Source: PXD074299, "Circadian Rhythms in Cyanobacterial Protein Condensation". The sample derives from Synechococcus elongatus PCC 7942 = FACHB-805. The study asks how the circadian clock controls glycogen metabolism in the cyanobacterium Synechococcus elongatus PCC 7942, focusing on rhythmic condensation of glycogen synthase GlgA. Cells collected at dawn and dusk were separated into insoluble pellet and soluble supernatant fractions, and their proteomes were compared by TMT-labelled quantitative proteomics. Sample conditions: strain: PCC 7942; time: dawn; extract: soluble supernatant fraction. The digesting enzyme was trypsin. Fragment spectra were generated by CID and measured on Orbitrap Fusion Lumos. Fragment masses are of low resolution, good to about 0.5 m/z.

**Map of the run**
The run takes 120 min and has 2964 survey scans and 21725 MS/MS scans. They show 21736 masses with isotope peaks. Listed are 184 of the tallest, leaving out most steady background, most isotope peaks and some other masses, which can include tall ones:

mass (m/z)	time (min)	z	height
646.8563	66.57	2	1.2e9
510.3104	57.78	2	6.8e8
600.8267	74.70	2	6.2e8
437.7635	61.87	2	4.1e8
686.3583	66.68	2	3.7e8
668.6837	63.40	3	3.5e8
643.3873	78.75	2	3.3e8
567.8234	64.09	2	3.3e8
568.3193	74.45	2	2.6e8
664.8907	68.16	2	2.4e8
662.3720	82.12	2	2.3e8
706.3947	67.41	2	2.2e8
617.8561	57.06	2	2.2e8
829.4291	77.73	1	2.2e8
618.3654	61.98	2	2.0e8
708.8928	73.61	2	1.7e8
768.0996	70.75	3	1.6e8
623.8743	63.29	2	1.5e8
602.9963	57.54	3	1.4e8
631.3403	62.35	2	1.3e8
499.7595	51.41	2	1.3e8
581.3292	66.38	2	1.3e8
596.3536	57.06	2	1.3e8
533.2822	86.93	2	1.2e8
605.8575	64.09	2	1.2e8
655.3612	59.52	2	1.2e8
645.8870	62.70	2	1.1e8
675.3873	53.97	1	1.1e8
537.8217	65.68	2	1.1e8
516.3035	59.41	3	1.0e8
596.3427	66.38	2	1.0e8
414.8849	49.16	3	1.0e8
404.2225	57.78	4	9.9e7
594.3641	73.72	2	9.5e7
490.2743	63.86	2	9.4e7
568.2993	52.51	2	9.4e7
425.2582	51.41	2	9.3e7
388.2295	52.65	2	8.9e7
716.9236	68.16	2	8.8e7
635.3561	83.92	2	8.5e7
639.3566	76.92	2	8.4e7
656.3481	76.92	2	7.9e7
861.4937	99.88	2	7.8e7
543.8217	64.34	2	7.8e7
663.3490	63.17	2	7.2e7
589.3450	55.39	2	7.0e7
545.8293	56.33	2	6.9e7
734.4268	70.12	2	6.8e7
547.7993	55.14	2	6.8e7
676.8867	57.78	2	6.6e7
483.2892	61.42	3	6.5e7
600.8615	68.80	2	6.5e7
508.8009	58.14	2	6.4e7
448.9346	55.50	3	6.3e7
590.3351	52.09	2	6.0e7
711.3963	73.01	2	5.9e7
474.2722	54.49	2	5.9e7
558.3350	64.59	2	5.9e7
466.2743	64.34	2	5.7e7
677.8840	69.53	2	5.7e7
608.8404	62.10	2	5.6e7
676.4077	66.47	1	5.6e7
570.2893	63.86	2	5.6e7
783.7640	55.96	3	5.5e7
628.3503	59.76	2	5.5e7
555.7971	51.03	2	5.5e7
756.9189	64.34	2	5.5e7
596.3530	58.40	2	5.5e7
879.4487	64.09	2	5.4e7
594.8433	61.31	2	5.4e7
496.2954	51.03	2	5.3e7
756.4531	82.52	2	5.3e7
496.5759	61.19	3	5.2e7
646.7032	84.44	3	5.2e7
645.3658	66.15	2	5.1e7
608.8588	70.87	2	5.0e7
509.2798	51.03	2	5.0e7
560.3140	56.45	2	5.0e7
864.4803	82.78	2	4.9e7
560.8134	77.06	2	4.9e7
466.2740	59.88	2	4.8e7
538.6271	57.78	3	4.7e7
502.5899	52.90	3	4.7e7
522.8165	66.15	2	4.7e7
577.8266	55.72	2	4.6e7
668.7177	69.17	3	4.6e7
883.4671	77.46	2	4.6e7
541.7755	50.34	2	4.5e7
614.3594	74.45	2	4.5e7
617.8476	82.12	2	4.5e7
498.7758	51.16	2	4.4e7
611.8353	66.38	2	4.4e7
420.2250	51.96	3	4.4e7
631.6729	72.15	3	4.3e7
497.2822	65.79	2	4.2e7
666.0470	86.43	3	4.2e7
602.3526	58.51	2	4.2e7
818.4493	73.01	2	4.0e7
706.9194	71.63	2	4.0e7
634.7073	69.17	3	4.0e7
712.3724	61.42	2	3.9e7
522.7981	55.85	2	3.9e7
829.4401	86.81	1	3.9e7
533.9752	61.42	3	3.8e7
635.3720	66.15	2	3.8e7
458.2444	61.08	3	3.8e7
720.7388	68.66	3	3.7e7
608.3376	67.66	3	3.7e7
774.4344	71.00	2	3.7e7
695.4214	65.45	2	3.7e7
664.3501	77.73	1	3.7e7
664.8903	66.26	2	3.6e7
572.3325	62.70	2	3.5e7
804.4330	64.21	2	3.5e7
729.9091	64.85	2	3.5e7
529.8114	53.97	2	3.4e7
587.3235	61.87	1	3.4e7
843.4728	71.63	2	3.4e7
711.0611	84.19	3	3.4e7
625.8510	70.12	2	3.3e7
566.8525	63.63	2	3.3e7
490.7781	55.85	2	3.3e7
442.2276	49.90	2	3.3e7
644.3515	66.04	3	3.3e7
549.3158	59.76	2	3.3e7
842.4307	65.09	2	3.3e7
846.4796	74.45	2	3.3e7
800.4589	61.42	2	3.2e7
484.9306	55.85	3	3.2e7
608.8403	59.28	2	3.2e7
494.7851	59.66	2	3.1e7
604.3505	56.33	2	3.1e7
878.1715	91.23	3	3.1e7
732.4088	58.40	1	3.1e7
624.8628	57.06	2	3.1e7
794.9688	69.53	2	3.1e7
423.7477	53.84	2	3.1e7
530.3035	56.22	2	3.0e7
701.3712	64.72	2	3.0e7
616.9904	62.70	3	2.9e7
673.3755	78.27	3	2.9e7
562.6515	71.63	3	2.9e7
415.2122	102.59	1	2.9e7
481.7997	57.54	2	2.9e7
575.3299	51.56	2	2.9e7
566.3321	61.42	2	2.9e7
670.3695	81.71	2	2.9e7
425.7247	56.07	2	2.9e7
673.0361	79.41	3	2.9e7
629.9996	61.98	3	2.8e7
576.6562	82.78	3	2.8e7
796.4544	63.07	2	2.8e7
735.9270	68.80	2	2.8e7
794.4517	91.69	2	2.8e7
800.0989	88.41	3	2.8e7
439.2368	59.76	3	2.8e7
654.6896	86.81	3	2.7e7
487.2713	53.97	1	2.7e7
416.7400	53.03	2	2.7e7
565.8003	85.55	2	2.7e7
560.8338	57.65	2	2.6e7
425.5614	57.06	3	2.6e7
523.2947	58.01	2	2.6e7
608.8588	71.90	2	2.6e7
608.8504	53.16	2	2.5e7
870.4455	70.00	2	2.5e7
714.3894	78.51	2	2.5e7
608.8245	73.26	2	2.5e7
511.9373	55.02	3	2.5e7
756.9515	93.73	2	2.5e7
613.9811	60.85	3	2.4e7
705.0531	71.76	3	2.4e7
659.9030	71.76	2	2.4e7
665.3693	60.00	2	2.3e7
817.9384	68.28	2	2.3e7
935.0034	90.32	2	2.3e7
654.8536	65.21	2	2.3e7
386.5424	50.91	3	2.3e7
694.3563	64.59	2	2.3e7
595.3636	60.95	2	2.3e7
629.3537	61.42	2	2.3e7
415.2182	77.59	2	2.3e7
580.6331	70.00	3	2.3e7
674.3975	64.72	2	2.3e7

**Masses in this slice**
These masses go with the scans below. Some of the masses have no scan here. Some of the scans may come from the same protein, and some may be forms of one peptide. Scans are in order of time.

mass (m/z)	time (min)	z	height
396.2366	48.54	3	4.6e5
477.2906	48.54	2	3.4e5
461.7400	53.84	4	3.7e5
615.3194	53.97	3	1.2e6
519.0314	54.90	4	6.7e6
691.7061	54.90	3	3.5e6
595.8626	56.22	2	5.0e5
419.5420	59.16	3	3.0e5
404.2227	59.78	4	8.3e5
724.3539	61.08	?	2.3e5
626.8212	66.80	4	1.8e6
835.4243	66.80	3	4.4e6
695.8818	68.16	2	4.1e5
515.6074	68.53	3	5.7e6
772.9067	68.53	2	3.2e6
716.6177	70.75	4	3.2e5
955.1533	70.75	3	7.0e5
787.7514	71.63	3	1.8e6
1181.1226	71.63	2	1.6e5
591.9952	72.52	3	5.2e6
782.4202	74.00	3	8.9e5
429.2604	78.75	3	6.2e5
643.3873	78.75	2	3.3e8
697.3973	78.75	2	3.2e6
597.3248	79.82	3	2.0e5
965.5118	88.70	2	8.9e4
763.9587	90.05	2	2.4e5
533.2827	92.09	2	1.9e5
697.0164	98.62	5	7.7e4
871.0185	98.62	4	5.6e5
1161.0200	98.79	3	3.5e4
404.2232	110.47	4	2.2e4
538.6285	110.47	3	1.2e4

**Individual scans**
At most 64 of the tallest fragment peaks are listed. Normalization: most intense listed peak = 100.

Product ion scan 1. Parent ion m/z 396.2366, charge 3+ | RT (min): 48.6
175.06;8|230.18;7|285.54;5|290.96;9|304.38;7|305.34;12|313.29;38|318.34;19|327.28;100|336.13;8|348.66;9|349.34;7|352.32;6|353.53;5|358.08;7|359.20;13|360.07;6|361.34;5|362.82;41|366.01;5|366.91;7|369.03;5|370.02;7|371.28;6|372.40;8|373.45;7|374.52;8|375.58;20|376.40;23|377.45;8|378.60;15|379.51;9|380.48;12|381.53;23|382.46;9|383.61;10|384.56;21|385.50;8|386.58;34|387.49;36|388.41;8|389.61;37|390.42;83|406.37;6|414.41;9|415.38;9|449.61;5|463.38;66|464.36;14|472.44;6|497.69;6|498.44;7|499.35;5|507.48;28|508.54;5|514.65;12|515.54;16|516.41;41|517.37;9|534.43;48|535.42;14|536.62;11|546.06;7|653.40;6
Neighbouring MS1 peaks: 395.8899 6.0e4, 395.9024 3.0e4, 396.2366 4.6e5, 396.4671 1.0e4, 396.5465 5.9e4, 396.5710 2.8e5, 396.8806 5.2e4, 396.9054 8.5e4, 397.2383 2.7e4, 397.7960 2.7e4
Ranked matches:
  (+229.16)-QGTHASK(+229.16) (0.99)
Peak identities: 376.40 -> y1 | 463.38 -> y2 | 534.43 -> y3 | 386.58 -> y5(2+) | 516.41 -> b3 | 653.40 -> b4 | 327.28 -> b4(2+) | 362.82 -> b5(2+) | 318.34 -> b4-18(2+) | 390.42 -> parent-18(3+) | 377.45 -> y1 isotope | 464.36 -> y2 isotope | 517.37 -> b3 isotope | 535.42 -> y3 isotope

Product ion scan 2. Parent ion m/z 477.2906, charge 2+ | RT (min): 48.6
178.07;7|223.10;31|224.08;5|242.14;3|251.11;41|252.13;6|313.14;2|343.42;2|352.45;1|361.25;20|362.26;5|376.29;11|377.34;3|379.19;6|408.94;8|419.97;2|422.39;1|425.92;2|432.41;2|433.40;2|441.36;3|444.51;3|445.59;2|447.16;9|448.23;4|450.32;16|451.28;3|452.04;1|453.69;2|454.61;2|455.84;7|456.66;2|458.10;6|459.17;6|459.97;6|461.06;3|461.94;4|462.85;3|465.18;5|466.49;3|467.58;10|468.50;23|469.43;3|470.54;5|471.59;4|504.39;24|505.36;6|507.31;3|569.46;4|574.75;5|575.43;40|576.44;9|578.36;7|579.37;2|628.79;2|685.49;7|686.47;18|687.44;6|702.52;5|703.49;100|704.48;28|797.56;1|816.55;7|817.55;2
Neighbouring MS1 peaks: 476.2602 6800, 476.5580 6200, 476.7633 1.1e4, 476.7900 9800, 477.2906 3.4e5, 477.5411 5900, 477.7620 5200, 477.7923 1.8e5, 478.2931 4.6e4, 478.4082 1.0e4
Ranked matches:
  HIQAGAK(+229.16) (0.99)
Peak identities: 376.29 -> y1 | 447.16 -> y2 | 504.39 -> y3 | 575.43 -> y4 | 703.49 -> y5 | 816.55 -> y6 | 251.11 -> b2 | 379.19 -> b3 | 450.32 -> b4 | 507.31 -> b5 | 578.36 -> b6 | 685.49 -> y5-18 | 686.47 -> y5-17 | 361.25 -> b3-18 | 223.10 -> a2 | 468.50 -> parent-18(2+) | 377.34 -> y1 isotope | 448.23 -> y2 isotope | 451.28 -> b4 isotope | 505.36 -> y3 isotope | 576.44 -> y4 isotope | 579.37 -> b6 isotope | 687.44 -> y5-17 isotope | 704.48 -> y5 isotope | 817.55 -> y6 isotope

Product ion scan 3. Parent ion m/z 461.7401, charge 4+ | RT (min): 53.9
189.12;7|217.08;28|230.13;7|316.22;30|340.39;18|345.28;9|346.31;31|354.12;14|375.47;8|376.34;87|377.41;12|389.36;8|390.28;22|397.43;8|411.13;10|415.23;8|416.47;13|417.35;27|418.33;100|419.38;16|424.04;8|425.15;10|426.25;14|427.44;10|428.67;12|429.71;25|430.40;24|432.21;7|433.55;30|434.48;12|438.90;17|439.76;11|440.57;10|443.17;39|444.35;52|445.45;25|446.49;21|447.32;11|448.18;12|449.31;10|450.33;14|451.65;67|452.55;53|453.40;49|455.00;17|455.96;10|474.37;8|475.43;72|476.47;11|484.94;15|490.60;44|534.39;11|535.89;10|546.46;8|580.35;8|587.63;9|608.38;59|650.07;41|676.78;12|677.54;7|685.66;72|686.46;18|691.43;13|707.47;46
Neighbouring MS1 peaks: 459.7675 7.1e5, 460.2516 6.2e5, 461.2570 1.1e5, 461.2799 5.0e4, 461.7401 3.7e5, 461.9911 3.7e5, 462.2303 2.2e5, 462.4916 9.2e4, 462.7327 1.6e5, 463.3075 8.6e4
Ranked matches:
  HHAAYVNNYNNAVK(+229.16) (0.99)
Peak identities: 376.34 -> y1 | 475.43 -> y2 | 546.46 -> y3 | 346.31 -> b3 | 417.35 -> b4 | 580.35 -> b5 | 340.39 -> b6(2+) | 397.43 -> b7(2+) | 535.89 -> b9(2+) | 650.07 -> b11(2+) | 685.66 -> b12(2+) | 490.60 -> b13(3+) | 377.41 -> y1 isotope | 476.47 -> y2 isotope

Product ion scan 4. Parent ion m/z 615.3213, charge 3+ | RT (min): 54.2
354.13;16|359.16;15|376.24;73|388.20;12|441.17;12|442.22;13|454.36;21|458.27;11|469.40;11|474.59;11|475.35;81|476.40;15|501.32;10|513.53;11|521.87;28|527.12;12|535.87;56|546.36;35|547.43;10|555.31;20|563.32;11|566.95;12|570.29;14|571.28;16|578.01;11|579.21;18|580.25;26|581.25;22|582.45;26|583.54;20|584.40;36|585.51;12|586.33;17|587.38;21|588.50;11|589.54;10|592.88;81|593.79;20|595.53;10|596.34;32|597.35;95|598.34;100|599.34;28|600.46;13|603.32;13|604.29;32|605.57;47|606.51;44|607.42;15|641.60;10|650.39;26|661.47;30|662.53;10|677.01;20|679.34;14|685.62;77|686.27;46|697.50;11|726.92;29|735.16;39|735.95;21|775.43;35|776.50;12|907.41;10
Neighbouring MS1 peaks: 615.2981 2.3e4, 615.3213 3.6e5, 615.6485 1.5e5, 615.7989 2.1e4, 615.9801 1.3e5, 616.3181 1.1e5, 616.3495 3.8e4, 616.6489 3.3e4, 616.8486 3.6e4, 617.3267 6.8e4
The same neutral mass as scan 3, at another charge and at about the same time. The peaks in common include that scan's b5, b9(2+), b12(2+), y1, y2 and y3.
Ranked matches:
  HHAAYVNNYNNAVK(+229.16) (0.98)
Peak identities: 376.24 -> y1 | 475.35 -> y2 | 546.36 -> y3 | 580.25 -> b5 | 679.34 -> b6 | 907.41 -> b8 | 454.36 -> b8(2+) | 535.87 -> b9(2+) | 592.88 -> b10(2+) | 685.62 -> b12(2+) | 735.16 -> b13(2+) | 476.40 -> y2 isotope | 547.43 -> y3 isotope

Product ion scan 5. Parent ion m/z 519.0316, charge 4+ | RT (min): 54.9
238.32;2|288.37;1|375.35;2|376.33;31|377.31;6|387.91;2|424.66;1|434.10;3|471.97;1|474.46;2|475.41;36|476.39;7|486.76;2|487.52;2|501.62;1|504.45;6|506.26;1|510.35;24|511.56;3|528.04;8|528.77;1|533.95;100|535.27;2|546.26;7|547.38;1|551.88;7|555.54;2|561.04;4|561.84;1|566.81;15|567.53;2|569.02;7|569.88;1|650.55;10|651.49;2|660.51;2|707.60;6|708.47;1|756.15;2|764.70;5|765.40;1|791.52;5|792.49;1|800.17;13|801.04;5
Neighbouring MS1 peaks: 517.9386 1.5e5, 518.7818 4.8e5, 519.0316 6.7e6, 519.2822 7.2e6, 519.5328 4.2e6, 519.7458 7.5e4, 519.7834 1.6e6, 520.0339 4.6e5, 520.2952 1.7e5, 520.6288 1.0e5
Relative to scan 4, this peptide measures about 229.16 Da heavier. Shared peaks include that scan's y1, y2 and y3. Moved by the same mass, divided by the ion's charge: that scan's b8(2+) to 569.02, b9(2+) to 650.55, b10(2+) to 707.60, b12(2+) to 800.17.
Ranked matches:
  (+229.16)-HHAAYVNNYNNAVK(+229.16) (0.99)
Peak identities: 376.33 -> y1 | 475.41 -> y2 | 546.26 -> y3 | 387.91 -> y5(2+) | 504.45 -> b2 | 569.02 -> b8(2+) | 650.55 -> b9(2+) | 707.60 -> b10(2+) | 764.70 -> b11(2+) | 510.35 -> b11(3+) | 800.17 -> b12(2+) | 533.95 -> b12(3+) | 566.81 -> b13(3+) | 377.31 -> y1 isotope

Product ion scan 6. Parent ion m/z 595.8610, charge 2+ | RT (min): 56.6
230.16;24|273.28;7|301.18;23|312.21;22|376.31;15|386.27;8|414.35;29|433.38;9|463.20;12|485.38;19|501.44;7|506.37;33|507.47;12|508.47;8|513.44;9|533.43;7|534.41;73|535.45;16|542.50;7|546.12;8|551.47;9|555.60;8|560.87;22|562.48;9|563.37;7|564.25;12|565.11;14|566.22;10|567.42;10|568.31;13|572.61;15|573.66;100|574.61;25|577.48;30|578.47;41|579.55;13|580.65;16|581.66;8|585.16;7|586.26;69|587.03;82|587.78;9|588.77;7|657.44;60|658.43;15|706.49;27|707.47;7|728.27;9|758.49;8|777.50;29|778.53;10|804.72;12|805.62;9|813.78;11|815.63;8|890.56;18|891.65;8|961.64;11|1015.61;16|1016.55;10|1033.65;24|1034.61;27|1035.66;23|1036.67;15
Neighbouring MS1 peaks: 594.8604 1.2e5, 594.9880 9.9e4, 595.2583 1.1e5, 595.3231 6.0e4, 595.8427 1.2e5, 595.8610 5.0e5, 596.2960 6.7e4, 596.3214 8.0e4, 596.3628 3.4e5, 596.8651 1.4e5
Ranked matches:
  (+229.16)-AIAGDASK(+229.16) (0.99)
Peak identities: 376.31 -> y1 | 534.41 -> y3 | 706.49 -> y5 | 777.50 -> y6 | 890.56 -> y7 | 301.18 -> b1 | 414.35 -> b2 | 485.38 -> b3 | 542.50 -> b4 | 657.44 -> b5 | 815.63 -> b7 | 273.28 -> a1 | 386.27 -> a2 | 587.03 -> parent-18(2+) | 535.45 -> y3 isotope | 658.43 -> b5 isotope | 707.47 -> y5 isotope | 778.53 -> y6 isotope | 891.65 -> y7 isotope

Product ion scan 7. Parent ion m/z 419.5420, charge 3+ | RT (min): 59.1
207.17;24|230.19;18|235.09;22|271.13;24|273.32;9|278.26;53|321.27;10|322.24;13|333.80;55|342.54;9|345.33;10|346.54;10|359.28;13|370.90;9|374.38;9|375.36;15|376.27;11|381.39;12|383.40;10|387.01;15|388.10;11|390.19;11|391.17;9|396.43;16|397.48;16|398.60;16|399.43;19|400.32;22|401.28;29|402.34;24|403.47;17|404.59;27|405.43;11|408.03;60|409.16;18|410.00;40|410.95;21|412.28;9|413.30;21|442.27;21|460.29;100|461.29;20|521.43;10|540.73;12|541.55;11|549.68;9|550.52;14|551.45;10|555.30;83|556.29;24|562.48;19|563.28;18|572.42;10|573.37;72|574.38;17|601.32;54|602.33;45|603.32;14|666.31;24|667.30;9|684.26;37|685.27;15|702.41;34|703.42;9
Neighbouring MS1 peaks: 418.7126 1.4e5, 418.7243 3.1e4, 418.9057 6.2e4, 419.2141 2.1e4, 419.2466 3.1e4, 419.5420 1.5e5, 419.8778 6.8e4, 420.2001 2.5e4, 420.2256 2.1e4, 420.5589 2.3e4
Ranked matches:
  (+229.16)-ETLEFHHD (0.99)
Peak identities: 271.13 -> y2 | 408.03 -> y3 | 555.30 -> y4 | 278.26 -> y4(2+) | 684.26 -> y5 | 399.43 -> y6(2+) | 359.28 -> b1 | 460.29 -> b2 | 573.37 -> b3 | 702.41 -> b4 | 562.48 -> b7(2+) | 442.27 -> b2-18 | 390.19 -> y3-18 or y6-18(2+) | 409.16 -> y3 isotope | 461.29 -> b2 isotope | 556.29 -> y4 isotope | 574.38 -> b3 isotope | 685.27 -> y5 isotope | 703.42 -> b4 isotope

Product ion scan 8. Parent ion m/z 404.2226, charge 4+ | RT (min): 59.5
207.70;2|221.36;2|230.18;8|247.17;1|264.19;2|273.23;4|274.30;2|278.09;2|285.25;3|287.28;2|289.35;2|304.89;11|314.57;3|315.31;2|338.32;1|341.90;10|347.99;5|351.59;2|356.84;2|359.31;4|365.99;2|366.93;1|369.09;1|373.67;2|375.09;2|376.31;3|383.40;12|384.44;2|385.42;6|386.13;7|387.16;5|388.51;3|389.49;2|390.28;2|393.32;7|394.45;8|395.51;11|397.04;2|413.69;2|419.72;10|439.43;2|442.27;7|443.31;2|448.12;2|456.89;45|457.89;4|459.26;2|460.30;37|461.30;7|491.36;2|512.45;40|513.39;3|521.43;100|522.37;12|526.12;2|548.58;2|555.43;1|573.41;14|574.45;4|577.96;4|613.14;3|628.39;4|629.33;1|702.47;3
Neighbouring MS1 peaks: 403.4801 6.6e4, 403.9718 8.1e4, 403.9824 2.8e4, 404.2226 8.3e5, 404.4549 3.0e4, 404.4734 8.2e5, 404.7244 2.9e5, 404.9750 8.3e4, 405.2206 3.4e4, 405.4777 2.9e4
Relative to scan 7, this peptide measures about 357.26 Da heavier. Shared peaks include that scan's b2, b3 and b4. Moved by the same mass, divided by the ion's charge: that scan's y4(2+) to 456.89 (y5(2+) here), y6(2+) to 577.96 (y7(2+) here).
Ranked matches:
  (+229.16)-ETLEFHHDK(+229.16) (0.99)
Peak identities: 376.31 -> y1 | 491.36 -> y2 | 383.40 -> y4(2+) | 456.89 -> y5(2+) | 304.89 -> y5(3+) | 521.43 -> y6(2+) | 577.96 -> y7(2+) | 419.72 -> y8(3+) | 460.30 -> b2 | 573.41 -> b3 | 702.47 -> b4 | 512.45 -> y6-18(2+) | 442.27 -> b2-18 | 443.31 -> b2-18 isotope | 461.30 -> b2 isotope | 574.45 -> b3 isotope

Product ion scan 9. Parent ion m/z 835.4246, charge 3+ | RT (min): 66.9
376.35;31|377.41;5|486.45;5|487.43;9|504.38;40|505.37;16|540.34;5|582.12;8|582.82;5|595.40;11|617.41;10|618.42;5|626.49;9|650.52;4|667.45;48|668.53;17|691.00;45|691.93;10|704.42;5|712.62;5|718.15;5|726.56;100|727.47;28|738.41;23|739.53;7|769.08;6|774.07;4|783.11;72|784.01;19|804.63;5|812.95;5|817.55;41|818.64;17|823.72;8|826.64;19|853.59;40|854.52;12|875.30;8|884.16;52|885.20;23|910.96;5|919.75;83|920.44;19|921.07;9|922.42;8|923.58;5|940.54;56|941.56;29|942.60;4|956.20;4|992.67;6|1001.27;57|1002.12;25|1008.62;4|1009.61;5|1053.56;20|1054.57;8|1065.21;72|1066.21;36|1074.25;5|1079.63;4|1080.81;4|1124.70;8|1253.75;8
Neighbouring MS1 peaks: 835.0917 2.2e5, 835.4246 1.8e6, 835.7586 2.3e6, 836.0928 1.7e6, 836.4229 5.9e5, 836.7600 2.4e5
Ranked matches:
  (+229.16)-HNNPC(+57.02)GVATAEALSDAYQK(+229.16) (0.99)
Peak identities: 376.35 -> y1 | 504.38 -> y2 | 667.45 -> y3 | 738.41 -> y4 | 853.59 -> y5 | 940.54 -> y6 | 1053.56 -> y7 | 1124.70 -> y8 | 1253.75 -> y9 | 595.40 -> b3 | 1008.62 -> b7 | 1079.63 -> b8 | 540.34 -> b8(2+) | 626.49 -> b10(2+) | 691.00 -> b11(2+) | 726.56 -> b12(2+) | 783.11 -> b13(2+) | 826.64 -> b14(2+) | 884.16 -> b15(2+) | 919.75 -> b16(2+) | 1001.27 -> b17(2+) | 1065.21 -> b18(2+) | 486.45 -> y2-18 | 487.43 -> y2-17 | 704.42 -> y11-18(2+) | 617.41 -> b10-18(2+) | 774.07 -> b13-18(2+) | 817.55 -> b14-18(2+) | 377.41 -> y1 isotope | 505.37 -> y2 isotope | 668.53 -> y3 isotope | 739.53 -> y4 isotope | 854.52 -> y5 isotope | 941.56 -> y6 isotope | 1054.57 -> y7 isotope | 1080.81 -> b8 isotope

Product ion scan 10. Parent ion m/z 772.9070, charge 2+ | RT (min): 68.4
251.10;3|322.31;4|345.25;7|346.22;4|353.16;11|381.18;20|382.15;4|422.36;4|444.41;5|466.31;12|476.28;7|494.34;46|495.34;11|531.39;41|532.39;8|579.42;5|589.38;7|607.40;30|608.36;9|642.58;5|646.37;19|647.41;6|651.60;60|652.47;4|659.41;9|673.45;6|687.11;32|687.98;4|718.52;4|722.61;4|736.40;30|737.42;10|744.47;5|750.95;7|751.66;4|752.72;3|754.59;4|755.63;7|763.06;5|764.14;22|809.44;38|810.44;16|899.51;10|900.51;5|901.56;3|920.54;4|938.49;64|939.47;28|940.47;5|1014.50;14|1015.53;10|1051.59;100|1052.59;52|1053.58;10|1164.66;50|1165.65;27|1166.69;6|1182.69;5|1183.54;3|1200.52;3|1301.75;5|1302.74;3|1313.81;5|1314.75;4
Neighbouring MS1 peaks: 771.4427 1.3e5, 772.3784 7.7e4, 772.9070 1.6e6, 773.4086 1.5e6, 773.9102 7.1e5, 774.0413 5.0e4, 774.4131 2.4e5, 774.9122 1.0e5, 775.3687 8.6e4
Ranked matches:
  TAAHLLEYDSVLGR (0.99)
Peak identities: 345.25 -> y3 | 444.41 -> y4 | 531.39 -> y5 | 646.37 -> y6 | 809.44 -> y7 | 938.49 -> y8 | 1051.59 -> y9 | 1164.66 -> y10 | 1301.75 -> y11 | 651.60 -> y11(2+) | 687.11 -> y12(2+) | 722.61 -> y13(2+) | 381.18 -> b4 | 494.34 -> b5 | 607.40 -> b6 | 736.40 -> b7 | 899.51 -> b8 | 1014.50 -> b9 | 1200.52 -> b11 | 1313.81 -> b12 | 920.54 -> y8-18 | 476.28 -> b5-18 | 589.38 -> b6-18 | 718.52 -> b7-18 | 1182.69 -> b11-18 | 353.16 -> a4 | 466.31 -> a5 | 579.42 -> a6 | 764.14 -> parent-18(2+) | 382.15 -> b4 isotope | 495.34 -> b5 isotope | 532.39 -> y5 isotope | 608.36 -> b6 isotope | 647.41 -> y6 isotope | 737.42 -> b7 isotope | 810.44 -> y7 isotope | 900.51 -> b8 isotope | 939.47 -> y8 isotope | 1015.53 -> b9 isotope | 1052.59 -> y9 isotope | 1165.65 -> y10 isotope | 1183.54 -> b11-18 isotope | 1302.74 -> y11 isotope | 1314.75 -> b12 isotope

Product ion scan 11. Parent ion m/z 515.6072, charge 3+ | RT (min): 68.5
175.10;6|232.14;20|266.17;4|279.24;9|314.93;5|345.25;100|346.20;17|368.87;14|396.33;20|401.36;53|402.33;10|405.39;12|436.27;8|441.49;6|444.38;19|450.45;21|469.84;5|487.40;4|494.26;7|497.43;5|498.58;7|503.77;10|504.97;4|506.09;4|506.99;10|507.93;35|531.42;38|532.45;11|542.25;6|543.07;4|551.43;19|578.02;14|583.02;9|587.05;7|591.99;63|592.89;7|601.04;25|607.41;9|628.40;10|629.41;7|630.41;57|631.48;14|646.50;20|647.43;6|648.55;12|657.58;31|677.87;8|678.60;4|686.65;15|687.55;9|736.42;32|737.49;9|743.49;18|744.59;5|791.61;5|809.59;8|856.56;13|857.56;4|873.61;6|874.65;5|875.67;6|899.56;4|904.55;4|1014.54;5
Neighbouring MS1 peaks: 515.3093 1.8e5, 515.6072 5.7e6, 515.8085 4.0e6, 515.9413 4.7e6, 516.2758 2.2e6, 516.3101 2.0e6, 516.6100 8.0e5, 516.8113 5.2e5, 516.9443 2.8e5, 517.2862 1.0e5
The same neutral mass as scan 10, in a different charge state and at about the same time. Recurring here: that scan's b7, b8, b9, y3, y4, y5, y6 and y7.
Ranked matches:
  TAAHLLEYDSVLGR (0.99)
Peak identities: 175.10 -> y1 | 232.14 -> y2 | 345.25 -> y3 | 444.38 -> y4 | 531.42 -> y5 | 266.17 -> y5(2+) | 646.50 -> y6 | 809.59 -> y7 | 405.39 -> y7(2+) | 469.84 -> y8(2+) | 583.02 -> y10(2+) | 494.26 -> b5 | 607.41 -> b6 | 736.42 -> b7 | 368.87 -> b7(2+) | 899.56 -> b8 | 450.45 -> b8(2+) | 1014.54 -> b9 | 507.93 -> b9(2+) | 551.43 -> b10(2+) | 601.04 -> b11(2+) | 657.58 -> b12(2+) | 628.40 -> y6-18 | 396.33 -> y7-18(2+) | 591.99 -> b11-18(2+) | 648.55 -> b12-18(2+) | 532.45 -> y5 isotope | 647.43 -> y6 isotope | 737.49 -> b7 isotope

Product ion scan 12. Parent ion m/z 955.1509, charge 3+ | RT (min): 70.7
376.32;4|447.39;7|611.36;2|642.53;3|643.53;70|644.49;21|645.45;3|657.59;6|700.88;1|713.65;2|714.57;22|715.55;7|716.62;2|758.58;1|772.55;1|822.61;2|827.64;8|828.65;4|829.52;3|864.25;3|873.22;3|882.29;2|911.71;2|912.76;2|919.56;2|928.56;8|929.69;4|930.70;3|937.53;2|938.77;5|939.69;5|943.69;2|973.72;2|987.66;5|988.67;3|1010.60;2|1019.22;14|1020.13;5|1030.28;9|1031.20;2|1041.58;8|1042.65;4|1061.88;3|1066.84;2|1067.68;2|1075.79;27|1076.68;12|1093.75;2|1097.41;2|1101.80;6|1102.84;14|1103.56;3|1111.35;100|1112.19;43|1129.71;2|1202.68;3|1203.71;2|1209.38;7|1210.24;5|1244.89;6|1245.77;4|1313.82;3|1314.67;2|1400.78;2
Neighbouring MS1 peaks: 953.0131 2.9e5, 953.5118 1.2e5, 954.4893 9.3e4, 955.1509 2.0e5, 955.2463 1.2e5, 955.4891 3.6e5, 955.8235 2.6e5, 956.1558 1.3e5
Ranked matches:
  (+229.16)-HEDFAVISNASC(+57.02)TTNC(+57.02)LAPVAK(+229.16) (0.99)
Peak identities: 376.32 -> y1 | 447.39 -> y2 | 643.53 -> y4 | 714.57 -> y5 | 827.64 -> y6 | 987.66 -> y7 | 1101.80 -> y8 | 1202.68 -> y9 | 611.36 -> b3 | 829.52 -> b5 | 928.56 -> b6 | 1041.58 -> b7 | 1313.82 -> b10 | 657.59 -> b10(2+) | 1400.78 -> b11 | 1019.22 -> b16(2+) | 1075.79 -> b17(2+) | 1111.35 -> b18(2+) | 1209.38 -> b20(2+) | 1244.89 -> b21(2+) | 1102.84 -> b18-17(2+) | 644.49 -> y4 isotope | 715.55 -> y5 isotope | 828.65 -> y6 isotope | 929.69 -> b6 isotope | 988.67 -> y7 isotope | 1042.65 -> b7 isotope | 1203.71 -> y9 isotope | 1314.67 -> b10 isotope

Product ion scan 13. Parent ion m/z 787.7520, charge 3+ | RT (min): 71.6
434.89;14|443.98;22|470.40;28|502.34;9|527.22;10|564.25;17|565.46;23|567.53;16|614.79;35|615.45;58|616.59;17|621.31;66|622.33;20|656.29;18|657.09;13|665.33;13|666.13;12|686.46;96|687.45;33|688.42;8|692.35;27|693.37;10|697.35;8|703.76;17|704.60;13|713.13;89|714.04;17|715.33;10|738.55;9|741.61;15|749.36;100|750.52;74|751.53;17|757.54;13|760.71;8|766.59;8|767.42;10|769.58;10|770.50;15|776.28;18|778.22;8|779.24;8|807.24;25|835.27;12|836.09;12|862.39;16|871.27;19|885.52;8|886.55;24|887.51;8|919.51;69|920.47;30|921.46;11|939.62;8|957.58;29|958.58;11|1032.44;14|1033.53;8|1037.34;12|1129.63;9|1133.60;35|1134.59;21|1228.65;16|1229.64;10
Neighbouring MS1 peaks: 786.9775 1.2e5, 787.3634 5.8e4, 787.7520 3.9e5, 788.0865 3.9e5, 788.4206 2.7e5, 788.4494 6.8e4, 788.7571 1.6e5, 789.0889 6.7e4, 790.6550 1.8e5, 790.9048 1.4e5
Ranked matches:
  (+229.16)-SNAIAVTAN(+0.98)GVTLGIGAGQM(+15.99)NR (0.95)
Peak identities: 564.25 -> y4 | 621.31 -> y5 | 692.35 -> y6 | 749.36 -> y7 | 862.39 -> y8 | 919.51 -> y9 | 1032.44 -> y10 | 1133.60 -> y11 | 567.53 -> y11(2+) | 738.55 -> y15(2+) | 502.34 -> b3 | 686.46 -> b5 | 886.55 -> b7 | 957.58 -> b8 | 1129.63 -> b10 | 1228.65 -> b11 | 614.79 -> b11(2+) | 665.33 -> b12(2+) | 807.24 -> b15(2+) | 871.27 -> b17(2+) | 1037.34 -> b20(2+) | 939.62 -> b8-18 | 713.13 -> b13-18(2+) | 741.61 -> b14-18(2+) | 757.54 -> a6 | 622.33 -> y5 isotope | 687.45 -> b5 isotope | 693.37 -> y6 isotope | 887.51 -> b7 isotope | 920.47 -> y9 isotope | 958.58 -> b8 isotope | 1033.53 -> y10 isotope | 1134.59 -> y11 isotope | 1229.64 -> b11 isotope

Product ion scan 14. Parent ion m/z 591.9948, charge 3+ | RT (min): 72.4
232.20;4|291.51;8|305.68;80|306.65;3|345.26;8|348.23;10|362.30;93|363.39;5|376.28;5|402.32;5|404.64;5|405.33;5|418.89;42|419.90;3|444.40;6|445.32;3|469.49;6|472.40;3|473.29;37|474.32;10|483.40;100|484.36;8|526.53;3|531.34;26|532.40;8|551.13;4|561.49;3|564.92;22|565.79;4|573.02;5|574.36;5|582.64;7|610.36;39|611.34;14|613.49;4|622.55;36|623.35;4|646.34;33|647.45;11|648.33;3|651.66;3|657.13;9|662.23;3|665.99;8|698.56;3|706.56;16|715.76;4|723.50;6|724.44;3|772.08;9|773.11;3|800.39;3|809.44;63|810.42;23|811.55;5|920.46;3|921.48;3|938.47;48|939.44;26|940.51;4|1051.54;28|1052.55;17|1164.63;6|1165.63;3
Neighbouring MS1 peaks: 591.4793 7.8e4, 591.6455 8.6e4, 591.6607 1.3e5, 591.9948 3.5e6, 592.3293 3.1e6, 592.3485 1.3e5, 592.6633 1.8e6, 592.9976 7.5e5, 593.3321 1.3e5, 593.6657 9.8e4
Against scan 11, the neutral mass is about 229.16 Da heavier. The peaks in common include that scan's y2, y3, y4, y5, y6, y7 and y7(2+). Shifted by that mass, divided by the ion's charge: scan 11's b5 to 723.50, b7(2+) to 483.40, b8(2+) to 564.92, b9(2+) to 622.55, b10(2+) to 665.99.
Ranked matches:
  (+229.16)-TAAHLLEYDSVLGR (0.99)
Peak identities: 232.20 -> y2 | 345.26 -> y3 | 444.40 -> y4 | 531.34 -> y5 | 646.34 -> y6 | 809.44 -> y7 | 405.33 -> y7(2+) | 938.47 -> y8 | 1051.54 -> y9 | 1164.63 -> y10 | 402.32 -> b2 | 473.29 -> b3 | 610.36 -> b4 | 305.68 -> b4(2+) | 723.50 -> b5 | 362.30 -> b5(2+) | 418.89 -> b6(2+) | 483.40 -> b7(2+) | 564.92 -> b8(2+) | 622.55 -> b9(2+) | 665.99 -> b10(2+) | 772.08 -> b12(2+) | 800.39 -> b13(2+) | 920.46 -> y8-18 | 657.13 -> b10-18(2+) | 706.56 -> b11-18(2+) | 474.32 -> b3 isotope | 532.40 -> y5 isotope | 611.34 -> b4 isotope | 647.45 -> y6 isotope | 724.44 -> b5 isotope | 810.42 -> y7 isotope | 939.44 -> y8 isotope | 1052.55 -> y9 isotope | 1165.63 -> y10 isotope

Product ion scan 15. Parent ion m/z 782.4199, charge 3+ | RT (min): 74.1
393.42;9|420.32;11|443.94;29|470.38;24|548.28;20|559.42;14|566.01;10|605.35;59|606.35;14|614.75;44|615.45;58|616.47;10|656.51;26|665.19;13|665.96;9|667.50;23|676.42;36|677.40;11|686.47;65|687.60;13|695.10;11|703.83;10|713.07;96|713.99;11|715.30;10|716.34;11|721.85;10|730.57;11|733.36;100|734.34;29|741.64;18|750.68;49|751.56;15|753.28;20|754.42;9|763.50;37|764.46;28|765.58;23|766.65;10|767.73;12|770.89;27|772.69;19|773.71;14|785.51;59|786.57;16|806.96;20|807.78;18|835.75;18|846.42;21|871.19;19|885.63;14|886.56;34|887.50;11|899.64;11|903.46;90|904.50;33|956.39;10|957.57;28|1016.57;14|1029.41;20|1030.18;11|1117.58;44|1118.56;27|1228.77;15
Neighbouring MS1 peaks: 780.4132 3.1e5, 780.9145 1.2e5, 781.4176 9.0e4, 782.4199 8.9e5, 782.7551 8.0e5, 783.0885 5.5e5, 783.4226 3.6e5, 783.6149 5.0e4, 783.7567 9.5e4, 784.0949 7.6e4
Relative to scan 13, the neutral mass is about 16.00 Da lighter. Recurring here: scan 13's b5, b7, b8, b11, b11(2+), b15(2+) and b17(2+). Shifted by that mass: scan 13's y4 to 548.28, y5 to 605.35, y6 to 676.42, y7 to 733.36, y8 to 846.42.
Ranked matches:
  (+229.16)-SNAIAVTAN(+0.98)GVTLGIGAGQMNR (0.95)
Peak identities: 420.32 -> y3 | 548.28 -> y4 | 605.35 -> y5 | 676.42 -> y6 | 733.36 -> y7 | 846.42 -> y8 | 903.46 -> y9 | 1016.57 -> y10 | 1117.58 -> y11 | 559.42 -> y11(2+) | 695.10 -> y14(2+) | 730.57 -> y15(2+) | 615.45 -> b4 | 686.47 -> b5 | 785.51 -> b6 | 886.56 -> b7 | 957.57 -> b8 | 1228.77 -> b11 | 614.75 -> b11(2+) | 750.68 -> b14(2+) | 806.96 -> b15(2+) | 835.75 -> b16(2+) | 871.19 -> b17(2+) | 899.64 -> b18(2+) | 716.34 -> y7-17 | 656.51 -> b12-18(2+) | 713.07 -> b13-18(2+) | 741.64 -> b14-18(2+) | 606.35 -> y5 isotope | 616.47 -> b4 isotope | 677.40 -> y6 isotope | 687.60 -> b5 isotope | 734.34 -> y7 isotope | 786.57 -> b6 isotope | 887.50 -> b7 isotope | 904.50 -> y9 isotope | 1118.56 -> y11 isotope

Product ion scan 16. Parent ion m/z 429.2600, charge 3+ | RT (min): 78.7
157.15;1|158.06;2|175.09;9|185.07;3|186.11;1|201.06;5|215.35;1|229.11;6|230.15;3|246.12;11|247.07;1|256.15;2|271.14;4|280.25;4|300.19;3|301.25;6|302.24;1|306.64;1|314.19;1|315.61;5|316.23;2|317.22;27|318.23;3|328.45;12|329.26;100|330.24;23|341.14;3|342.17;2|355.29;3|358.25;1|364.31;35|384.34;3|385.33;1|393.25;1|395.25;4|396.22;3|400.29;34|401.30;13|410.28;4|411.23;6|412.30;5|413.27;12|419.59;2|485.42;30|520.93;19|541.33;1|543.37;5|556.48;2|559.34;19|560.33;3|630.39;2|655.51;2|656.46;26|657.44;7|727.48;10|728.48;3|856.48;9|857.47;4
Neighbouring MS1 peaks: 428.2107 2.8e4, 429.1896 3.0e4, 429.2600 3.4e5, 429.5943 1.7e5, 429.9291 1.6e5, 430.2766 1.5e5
Ranked matches:
  (+229.16)-VVDLAELAAR (0.99)
Peak identities: 175.09 -> y1 | 246.12 -> y2 | 317.22 -> y3 | 559.34 -> y5 | 280.25 -> y5(2+) | 630.39 -> y6 | 315.61 -> y6(2+) | 329.26 -> b1 | 543.37 -> b3 | 656.46 -> b4 | 727.48 -> b5 | 364.31 -> b5(2+) | 856.48 -> b6 | 485.42 -> b7(2+) | 520.93 -> b8(2+) | 556.48 -> b9(2+) | 229.11 -> y2-17 | 300.19 -> y3-17 | 413.27 -> y4-17 | 271.14 -> y5-18(2+) | 410.28 -> b2-18 | 355.29 -> b5-18(2+) | 301.25 -> a1 | 400.29 -> a2 | 560.33 -> y5 isotope | 657.44 -> b4 isotope | 728.48 -> b5 isotope | 857.47 -> b6 isotope

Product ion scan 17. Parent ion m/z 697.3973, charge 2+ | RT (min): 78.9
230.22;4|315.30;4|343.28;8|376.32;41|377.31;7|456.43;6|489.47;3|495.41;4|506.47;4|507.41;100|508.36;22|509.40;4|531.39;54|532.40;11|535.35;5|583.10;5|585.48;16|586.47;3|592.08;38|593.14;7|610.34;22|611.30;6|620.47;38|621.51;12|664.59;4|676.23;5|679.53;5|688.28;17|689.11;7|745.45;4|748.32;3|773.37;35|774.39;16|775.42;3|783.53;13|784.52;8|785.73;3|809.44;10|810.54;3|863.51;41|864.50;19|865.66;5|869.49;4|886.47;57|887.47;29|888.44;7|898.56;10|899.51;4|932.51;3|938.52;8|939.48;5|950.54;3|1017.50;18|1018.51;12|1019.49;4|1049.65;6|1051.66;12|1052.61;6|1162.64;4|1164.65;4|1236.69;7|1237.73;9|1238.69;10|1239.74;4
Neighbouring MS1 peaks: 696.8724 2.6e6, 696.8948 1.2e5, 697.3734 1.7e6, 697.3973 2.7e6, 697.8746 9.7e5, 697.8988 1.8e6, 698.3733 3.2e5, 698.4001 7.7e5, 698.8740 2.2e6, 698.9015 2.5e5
Compared with scan 10, the neutral mass is about 151.02 Da lighter. Recurring here: scan 10's y5, y7, y8 and y9. Shifted by that mass: scan 10's b5 to 343.28 (b1 here), b6 to 456.43 (b2 here), b7 to 585.48 (b3 here), b9 to 863.51 (b5 here), b11 to 1049.65 (b7 here).
Ranked matches:
  (+229.16)-LLEYDSVLGR (0.99)
Peak identities: 531.39 -> y5 | 809.44 -> y7 | 938.52 -> y8 | 1051.66 -> y9 | 343.28 -> b1 | 456.43 -> b2 | 585.48 -> b3 | 863.51 -> b5 | 950.54 -> b6 | 1049.65 -> b7 | 1162.64 -> b8 | 932.51 -> b6-18 | 315.30 -> a1 | 688.28 -> parent-18(2+) | 532.40 -> y5 isotope | 586.47 -> b3 isotope | 810.54 -> y7 isotope | 864.50 -> b5 isotope | 939.48 -> y8 isotope | 1052.61 -> y9 isotope

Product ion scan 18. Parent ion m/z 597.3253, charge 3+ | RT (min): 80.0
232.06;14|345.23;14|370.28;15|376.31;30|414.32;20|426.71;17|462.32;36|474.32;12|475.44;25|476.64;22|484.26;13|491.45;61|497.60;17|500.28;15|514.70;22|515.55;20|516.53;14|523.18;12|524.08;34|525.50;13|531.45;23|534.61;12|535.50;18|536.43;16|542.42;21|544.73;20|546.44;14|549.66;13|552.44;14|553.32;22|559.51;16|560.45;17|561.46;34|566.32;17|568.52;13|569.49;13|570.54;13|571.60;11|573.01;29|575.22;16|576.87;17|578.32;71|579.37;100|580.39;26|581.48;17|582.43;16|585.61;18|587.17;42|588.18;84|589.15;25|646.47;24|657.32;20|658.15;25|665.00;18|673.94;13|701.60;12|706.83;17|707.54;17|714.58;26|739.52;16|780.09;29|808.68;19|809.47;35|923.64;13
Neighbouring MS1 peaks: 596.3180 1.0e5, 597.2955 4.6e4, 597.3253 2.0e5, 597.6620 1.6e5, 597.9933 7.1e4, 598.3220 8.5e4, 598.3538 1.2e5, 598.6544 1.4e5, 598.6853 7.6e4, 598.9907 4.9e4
Compared with scan 14, this peptide measures about 15.99 Da heavier. The peaks in common include that scan's y2, y3, y5, y6 and y7. Moved by the same mass, divided by the ion's charge: scan 14's b5 to 739.52, b5(2+) to 370.28, b7(2+) to 491.45, b8(2+) to 573.01, b10(2+) to 673.94.
Ranked matches:
  (+229.16)-TAAH(+15.99)LLEYDSVLGR (0.60)
Peak identities: 232.06 -> y2 | 345.23 -> y3 | 531.45 -> y5 | 646.47 -> y6 | 809.47 -> y7 | 739.52 -> b5 | 370.28 -> b5(2+) | 491.45 -> b7(2+) | 573.01 -> b8(2+) | 673.94 -> b10(2+) | 780.09 -> b12(2+) | 808.68 -> b13(2+)

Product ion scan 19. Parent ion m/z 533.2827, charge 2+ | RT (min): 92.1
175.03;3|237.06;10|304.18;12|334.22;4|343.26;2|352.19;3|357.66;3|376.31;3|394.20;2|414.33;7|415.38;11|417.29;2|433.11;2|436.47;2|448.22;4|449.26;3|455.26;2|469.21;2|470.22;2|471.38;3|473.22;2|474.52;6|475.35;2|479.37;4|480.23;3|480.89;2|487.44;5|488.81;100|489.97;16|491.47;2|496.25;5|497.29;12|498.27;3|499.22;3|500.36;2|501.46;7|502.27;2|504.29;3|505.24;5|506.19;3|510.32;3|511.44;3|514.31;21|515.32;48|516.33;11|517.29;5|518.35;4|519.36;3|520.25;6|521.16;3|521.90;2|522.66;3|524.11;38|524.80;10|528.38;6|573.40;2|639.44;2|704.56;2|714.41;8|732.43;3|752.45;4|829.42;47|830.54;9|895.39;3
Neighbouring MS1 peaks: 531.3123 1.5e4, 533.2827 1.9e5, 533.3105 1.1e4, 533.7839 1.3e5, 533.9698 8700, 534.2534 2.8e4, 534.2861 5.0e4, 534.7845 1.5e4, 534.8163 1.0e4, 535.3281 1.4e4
Ranked matches:
  (+229.16)-LANWDFA (0.98)
Peak identities: 237.06 -> y2 | 352.19 -> y3 | 343.26 -> b1 | 414.33 -> b2 | 528.38 -> b3 | 714.41 -> b4 | 829.42 -> b5 | 334.22 -> y3-18 | 520.25 -> y4-18 | 510.32 -> b3-18 | 524.11 -> parent-18(2+) | 521.16 -> y4-18 isotope | 830.54 -> b5 isotope

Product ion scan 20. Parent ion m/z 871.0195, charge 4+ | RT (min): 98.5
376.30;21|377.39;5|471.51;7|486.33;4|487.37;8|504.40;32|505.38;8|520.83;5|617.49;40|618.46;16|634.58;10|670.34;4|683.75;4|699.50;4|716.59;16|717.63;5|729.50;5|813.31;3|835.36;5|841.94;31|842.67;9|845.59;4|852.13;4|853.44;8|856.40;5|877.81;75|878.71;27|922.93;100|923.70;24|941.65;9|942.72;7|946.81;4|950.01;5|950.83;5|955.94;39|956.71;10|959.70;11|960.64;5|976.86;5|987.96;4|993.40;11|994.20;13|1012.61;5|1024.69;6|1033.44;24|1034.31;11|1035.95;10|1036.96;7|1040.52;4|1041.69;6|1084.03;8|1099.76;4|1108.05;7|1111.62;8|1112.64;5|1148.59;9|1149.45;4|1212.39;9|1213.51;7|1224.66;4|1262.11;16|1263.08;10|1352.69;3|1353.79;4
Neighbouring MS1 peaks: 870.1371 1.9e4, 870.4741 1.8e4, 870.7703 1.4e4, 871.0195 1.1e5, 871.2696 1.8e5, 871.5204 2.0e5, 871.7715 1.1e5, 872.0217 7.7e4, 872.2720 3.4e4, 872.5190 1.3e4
Ranked matches:
  (+229.16)-VSVVDLVVQVEK(+229.16)PTITEQVNEVLQK(+229.16) (0.99)
Peak identities: 376.30 -> y1 | 504.40 -> y2 | 617.49 -> y3 | 716.59 -> y4 | 845.59 -> y5 | 959.70 -> y6 | 729.50 -> b5 | 842.67 -> b6 | 941.65 -> b7 | 634.58 -> b10(2+) | 877.81 -> b12(2+) | 976.86 -> b14(2+) | 1033.44 -> b15(2+) | 699.50 -> y4-17 | 1041.69 -> y7-17 | 487.37 -> a3 or y2-17 | 1212.39 -> b18(2+) or y17-18(2+) | 377.39 -> y1 isotope | 505.38 -> y2 isotope | 618.46 -> y3 isotope | 717.63 -> y4 isotope | 942.72 -> b7 isotope | 960.64 -> y6 isotope

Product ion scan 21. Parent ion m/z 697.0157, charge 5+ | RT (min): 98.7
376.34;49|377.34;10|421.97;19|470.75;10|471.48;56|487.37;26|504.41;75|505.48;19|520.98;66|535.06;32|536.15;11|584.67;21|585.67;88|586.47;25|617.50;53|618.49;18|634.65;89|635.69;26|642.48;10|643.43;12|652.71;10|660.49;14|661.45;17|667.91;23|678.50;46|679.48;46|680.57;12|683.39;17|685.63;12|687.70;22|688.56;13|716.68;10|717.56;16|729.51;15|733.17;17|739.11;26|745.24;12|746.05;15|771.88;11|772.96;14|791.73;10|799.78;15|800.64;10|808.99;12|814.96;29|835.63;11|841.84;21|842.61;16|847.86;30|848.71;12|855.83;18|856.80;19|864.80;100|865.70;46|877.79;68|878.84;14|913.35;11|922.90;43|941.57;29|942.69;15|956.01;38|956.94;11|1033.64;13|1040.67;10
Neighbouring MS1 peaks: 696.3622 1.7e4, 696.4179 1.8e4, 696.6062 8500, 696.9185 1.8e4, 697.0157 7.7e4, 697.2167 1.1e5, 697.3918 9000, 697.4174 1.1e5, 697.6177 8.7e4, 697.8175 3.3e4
Same neutral mass as scan 20, at another charge and at about the same time. Recurring here: that scan's b5, b12(2+), y1, y2, y3 and y4.
Ranked matches:
  (+229.16)-VSVVDLVVQVEK(+229.16)PTITEQVNEVLQK(+229.16) (0.99)
Peak identities: 376.34 -> y1 | 504.41 -> y2 | 617.50 -> y3 | 716.68 -> y4 | 864.80 -> y13(2+) | 847.86 -> y18(3+) | 729.51 -> b5 | 1040.67 -> b8 | 877.79 -> b12(2+) | 487.37 -> a3 or y2-17 | 941.57 -> b7 or y6-18 | 377.34 -> y1 isotope | 505.48 -> y2 isotope | 618.49 -> y3 isotope

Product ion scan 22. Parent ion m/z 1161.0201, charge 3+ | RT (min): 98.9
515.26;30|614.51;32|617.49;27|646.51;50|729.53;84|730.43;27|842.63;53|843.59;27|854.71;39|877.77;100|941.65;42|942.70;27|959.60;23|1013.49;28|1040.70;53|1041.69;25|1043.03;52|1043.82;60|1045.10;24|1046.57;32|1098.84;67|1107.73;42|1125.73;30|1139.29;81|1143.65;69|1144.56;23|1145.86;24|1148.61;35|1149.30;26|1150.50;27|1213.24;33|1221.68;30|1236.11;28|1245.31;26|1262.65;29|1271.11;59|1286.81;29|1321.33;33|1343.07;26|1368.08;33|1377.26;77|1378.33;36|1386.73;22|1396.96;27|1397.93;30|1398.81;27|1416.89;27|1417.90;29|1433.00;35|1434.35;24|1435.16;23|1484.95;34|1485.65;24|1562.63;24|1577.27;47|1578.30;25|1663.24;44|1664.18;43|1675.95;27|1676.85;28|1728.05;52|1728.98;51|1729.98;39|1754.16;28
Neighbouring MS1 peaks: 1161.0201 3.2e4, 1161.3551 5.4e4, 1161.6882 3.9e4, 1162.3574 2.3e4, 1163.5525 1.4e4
The same neutral mass as scan 21, at another charge and at about the same time. Shared peaks include scan 21's b5, b8, b12(2+) and y3.
Ranked matches:
  (+229.16)-VSVVDLVVQVEK(+229.16)PTITEQVNEVLQK(+229.16) (0.99)
Peak identities: 617.49 -> y3 | 959.60 -> y6 | 1416.89 -> y10 | 1728.05 -> y13 | 1043.03 -> y14(2+) | 1107.73 -> y15(2+) | 1221.68 -> y17(2+) | 1271.11 -> y18(2+) | 1377.26 -> y20(2+) | 1434.35 -> y21(2+) | 1577.27 -> y24(2+) | 515.26 -> b3 | 614.51 -> b4 | 729.53 -> b5 | 842.63 -> b6 | 941.65 -> b7 | 1040.70 -> b8 | 1396.96 -> b11 | 1754.16 -> b12 | 877.77 -> b12(2+) | 1433.00 -> b22(2+) | 730.43 -> b5 isotope | 843.59 -> b6 isotope | 942.70 -> b7 isotope | 1417.90 -> y10 isotope | 1728.98 -> y13 isotope

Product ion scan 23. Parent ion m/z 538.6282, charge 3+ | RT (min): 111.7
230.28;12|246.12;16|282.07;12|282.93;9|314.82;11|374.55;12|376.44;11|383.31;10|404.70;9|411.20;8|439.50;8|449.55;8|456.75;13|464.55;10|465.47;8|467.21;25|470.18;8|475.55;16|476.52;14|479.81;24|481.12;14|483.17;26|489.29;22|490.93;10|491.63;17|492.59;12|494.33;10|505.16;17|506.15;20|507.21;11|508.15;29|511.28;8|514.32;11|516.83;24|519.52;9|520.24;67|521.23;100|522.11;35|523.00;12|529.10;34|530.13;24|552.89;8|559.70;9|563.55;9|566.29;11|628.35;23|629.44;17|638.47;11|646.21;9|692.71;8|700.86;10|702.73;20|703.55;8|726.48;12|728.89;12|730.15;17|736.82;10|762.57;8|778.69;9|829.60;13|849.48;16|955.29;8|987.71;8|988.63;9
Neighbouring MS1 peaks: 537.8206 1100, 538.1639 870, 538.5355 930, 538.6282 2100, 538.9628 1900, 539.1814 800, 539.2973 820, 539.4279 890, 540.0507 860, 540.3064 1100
Same neutral mass as scan 8, in a different charge state, but 52 min later. The peaks in common include that scan's y1, y2, y4(2+) and y6(2+).
Ranked matches:
  (+229.16)-ETLEFHHDK(+229.16) (0.99)
Peak identities: 376.44 -> y1 | 491.63 -> y2 | 383.31 -> y4(2+) | 521.23 -> y6(2+) | 849.48 -> b5 | 628.35 -> y3 or y8(2+)

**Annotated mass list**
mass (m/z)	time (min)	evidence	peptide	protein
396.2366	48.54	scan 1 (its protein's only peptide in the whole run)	(+229.16)-QGTHASK(+229.16)	rplD (rests on one peptide)
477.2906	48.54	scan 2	HIQAGAK(+229.16)	gap2
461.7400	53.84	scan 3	HHAAYVNNYNNAVK(+229.16)	sodB
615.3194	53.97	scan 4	HHAAYVNNYNNAVK(+229.16)	sodB
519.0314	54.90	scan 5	(+229.16)-HHAAYVNNYNNAVK(+229.16)	sodB
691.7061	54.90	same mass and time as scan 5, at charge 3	(+229.16)-HHAAYVNNYNNAVK(+229.16)	sodB
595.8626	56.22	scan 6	(+229.16)-AIAGDASK(+229.16)	sodB
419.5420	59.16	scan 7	(+229.16)-ETLEFHHD	sodB
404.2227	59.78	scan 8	(+229.16)-ETLEFHHDK(+229.16)	sodB
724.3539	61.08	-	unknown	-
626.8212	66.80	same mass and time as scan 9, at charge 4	(+229.16)-HNNPC(+57.02)GVATAEALSDAYQK(+229.16)	purH
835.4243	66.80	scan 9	(+229.16)-HNNPC(+57.02)GVATAEALSDAYQK(+229.16)	purH
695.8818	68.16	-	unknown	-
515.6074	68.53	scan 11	TAAHLLEYDSVLGR	gap2
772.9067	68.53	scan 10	TAAHLLEYDSVLGR	gap2
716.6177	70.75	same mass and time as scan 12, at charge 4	(+229.16)-HEDFAVISNASC(+57.02)TTNC(+57.02)LAPVAK(+229.16)	gap2
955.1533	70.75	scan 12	(+229.16)-HEDFAVISNASC(+57.02)TTNC(+57.02)LAPVAK(+229.16)	gap2
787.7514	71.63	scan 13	(+229.16)-SNAIAVTAN(+0.98)GVTLGIGAGQM(+15.99)NR	purH
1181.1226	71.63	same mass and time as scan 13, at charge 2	(+229.16)-SNAIAVTAN(+0.98)GVTLGIGAGQM(+15.99)NR	purH
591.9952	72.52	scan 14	(+229.16)-TAAHLLEYDSVLGR	gap2
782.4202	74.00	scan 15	(+229.16)-SNAIAVTAN(+0.98)GVTLGIGAGQMNR	purH
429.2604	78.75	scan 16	(+229.16)-VVDLAELAAR	gap2
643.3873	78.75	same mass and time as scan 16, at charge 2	(+229.16)-VVDLAELAAR	gap2
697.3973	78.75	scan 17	(+229.16)-LLEYDSVLGR	gap2
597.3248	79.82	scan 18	(+229.16)-TAAH(+15.99)LLEYDSVLGR (uncertain)	gap2, if the peptide is right
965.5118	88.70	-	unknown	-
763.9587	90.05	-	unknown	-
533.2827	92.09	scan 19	(+229.16)-LANWDFA	sodB
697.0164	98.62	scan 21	(+229.16)-VSVVDLVVQVEK(+229.16)PTITEQVNEVLQK(+229.16)	gap2
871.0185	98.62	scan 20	(+229.16)-VSVVDLVVQVEK(+229.16)PTITEQVNEVLQK(+229.16)	gap2
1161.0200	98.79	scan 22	(+229.16)-VSVVDLVVQVEK(+229.16)PTITEQVNEVLQK(+229.16)	gap2
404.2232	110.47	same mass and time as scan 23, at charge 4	(+229.16)-ETLEFHHDK(+229.16)	sodB
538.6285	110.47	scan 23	(+229.16)-ETLEFHHDK(+229.16)	sodB

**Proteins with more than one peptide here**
- Scans 2, 10, 11, 12, 14, 16, 17, 20, 21 and 22: 6 peptides of Glyceraldehyde-3-phosphate dehydrogenase (gap2, Q9R6W2). These scans cover residues 42-55, 111-117, 144-165, 242-266 and 326-335 of its 339 residues. Scan 18 may belong here too.
- Scans 3, 4, 5, 6, 7, 8, 19 and 23: 5 peptides of Superoxide dismutase [Fe] (sodB, P18655). These scans cover residues 22-44, 59-66 and 186-192 of its 201 residues.
- Scans 9, 13 and 15: 2 peptides of Bifunctional purine biosynthesis protein PurH (purH, Q31R91). These scans cover residues 277-295 and 416-437 of its 513 residues.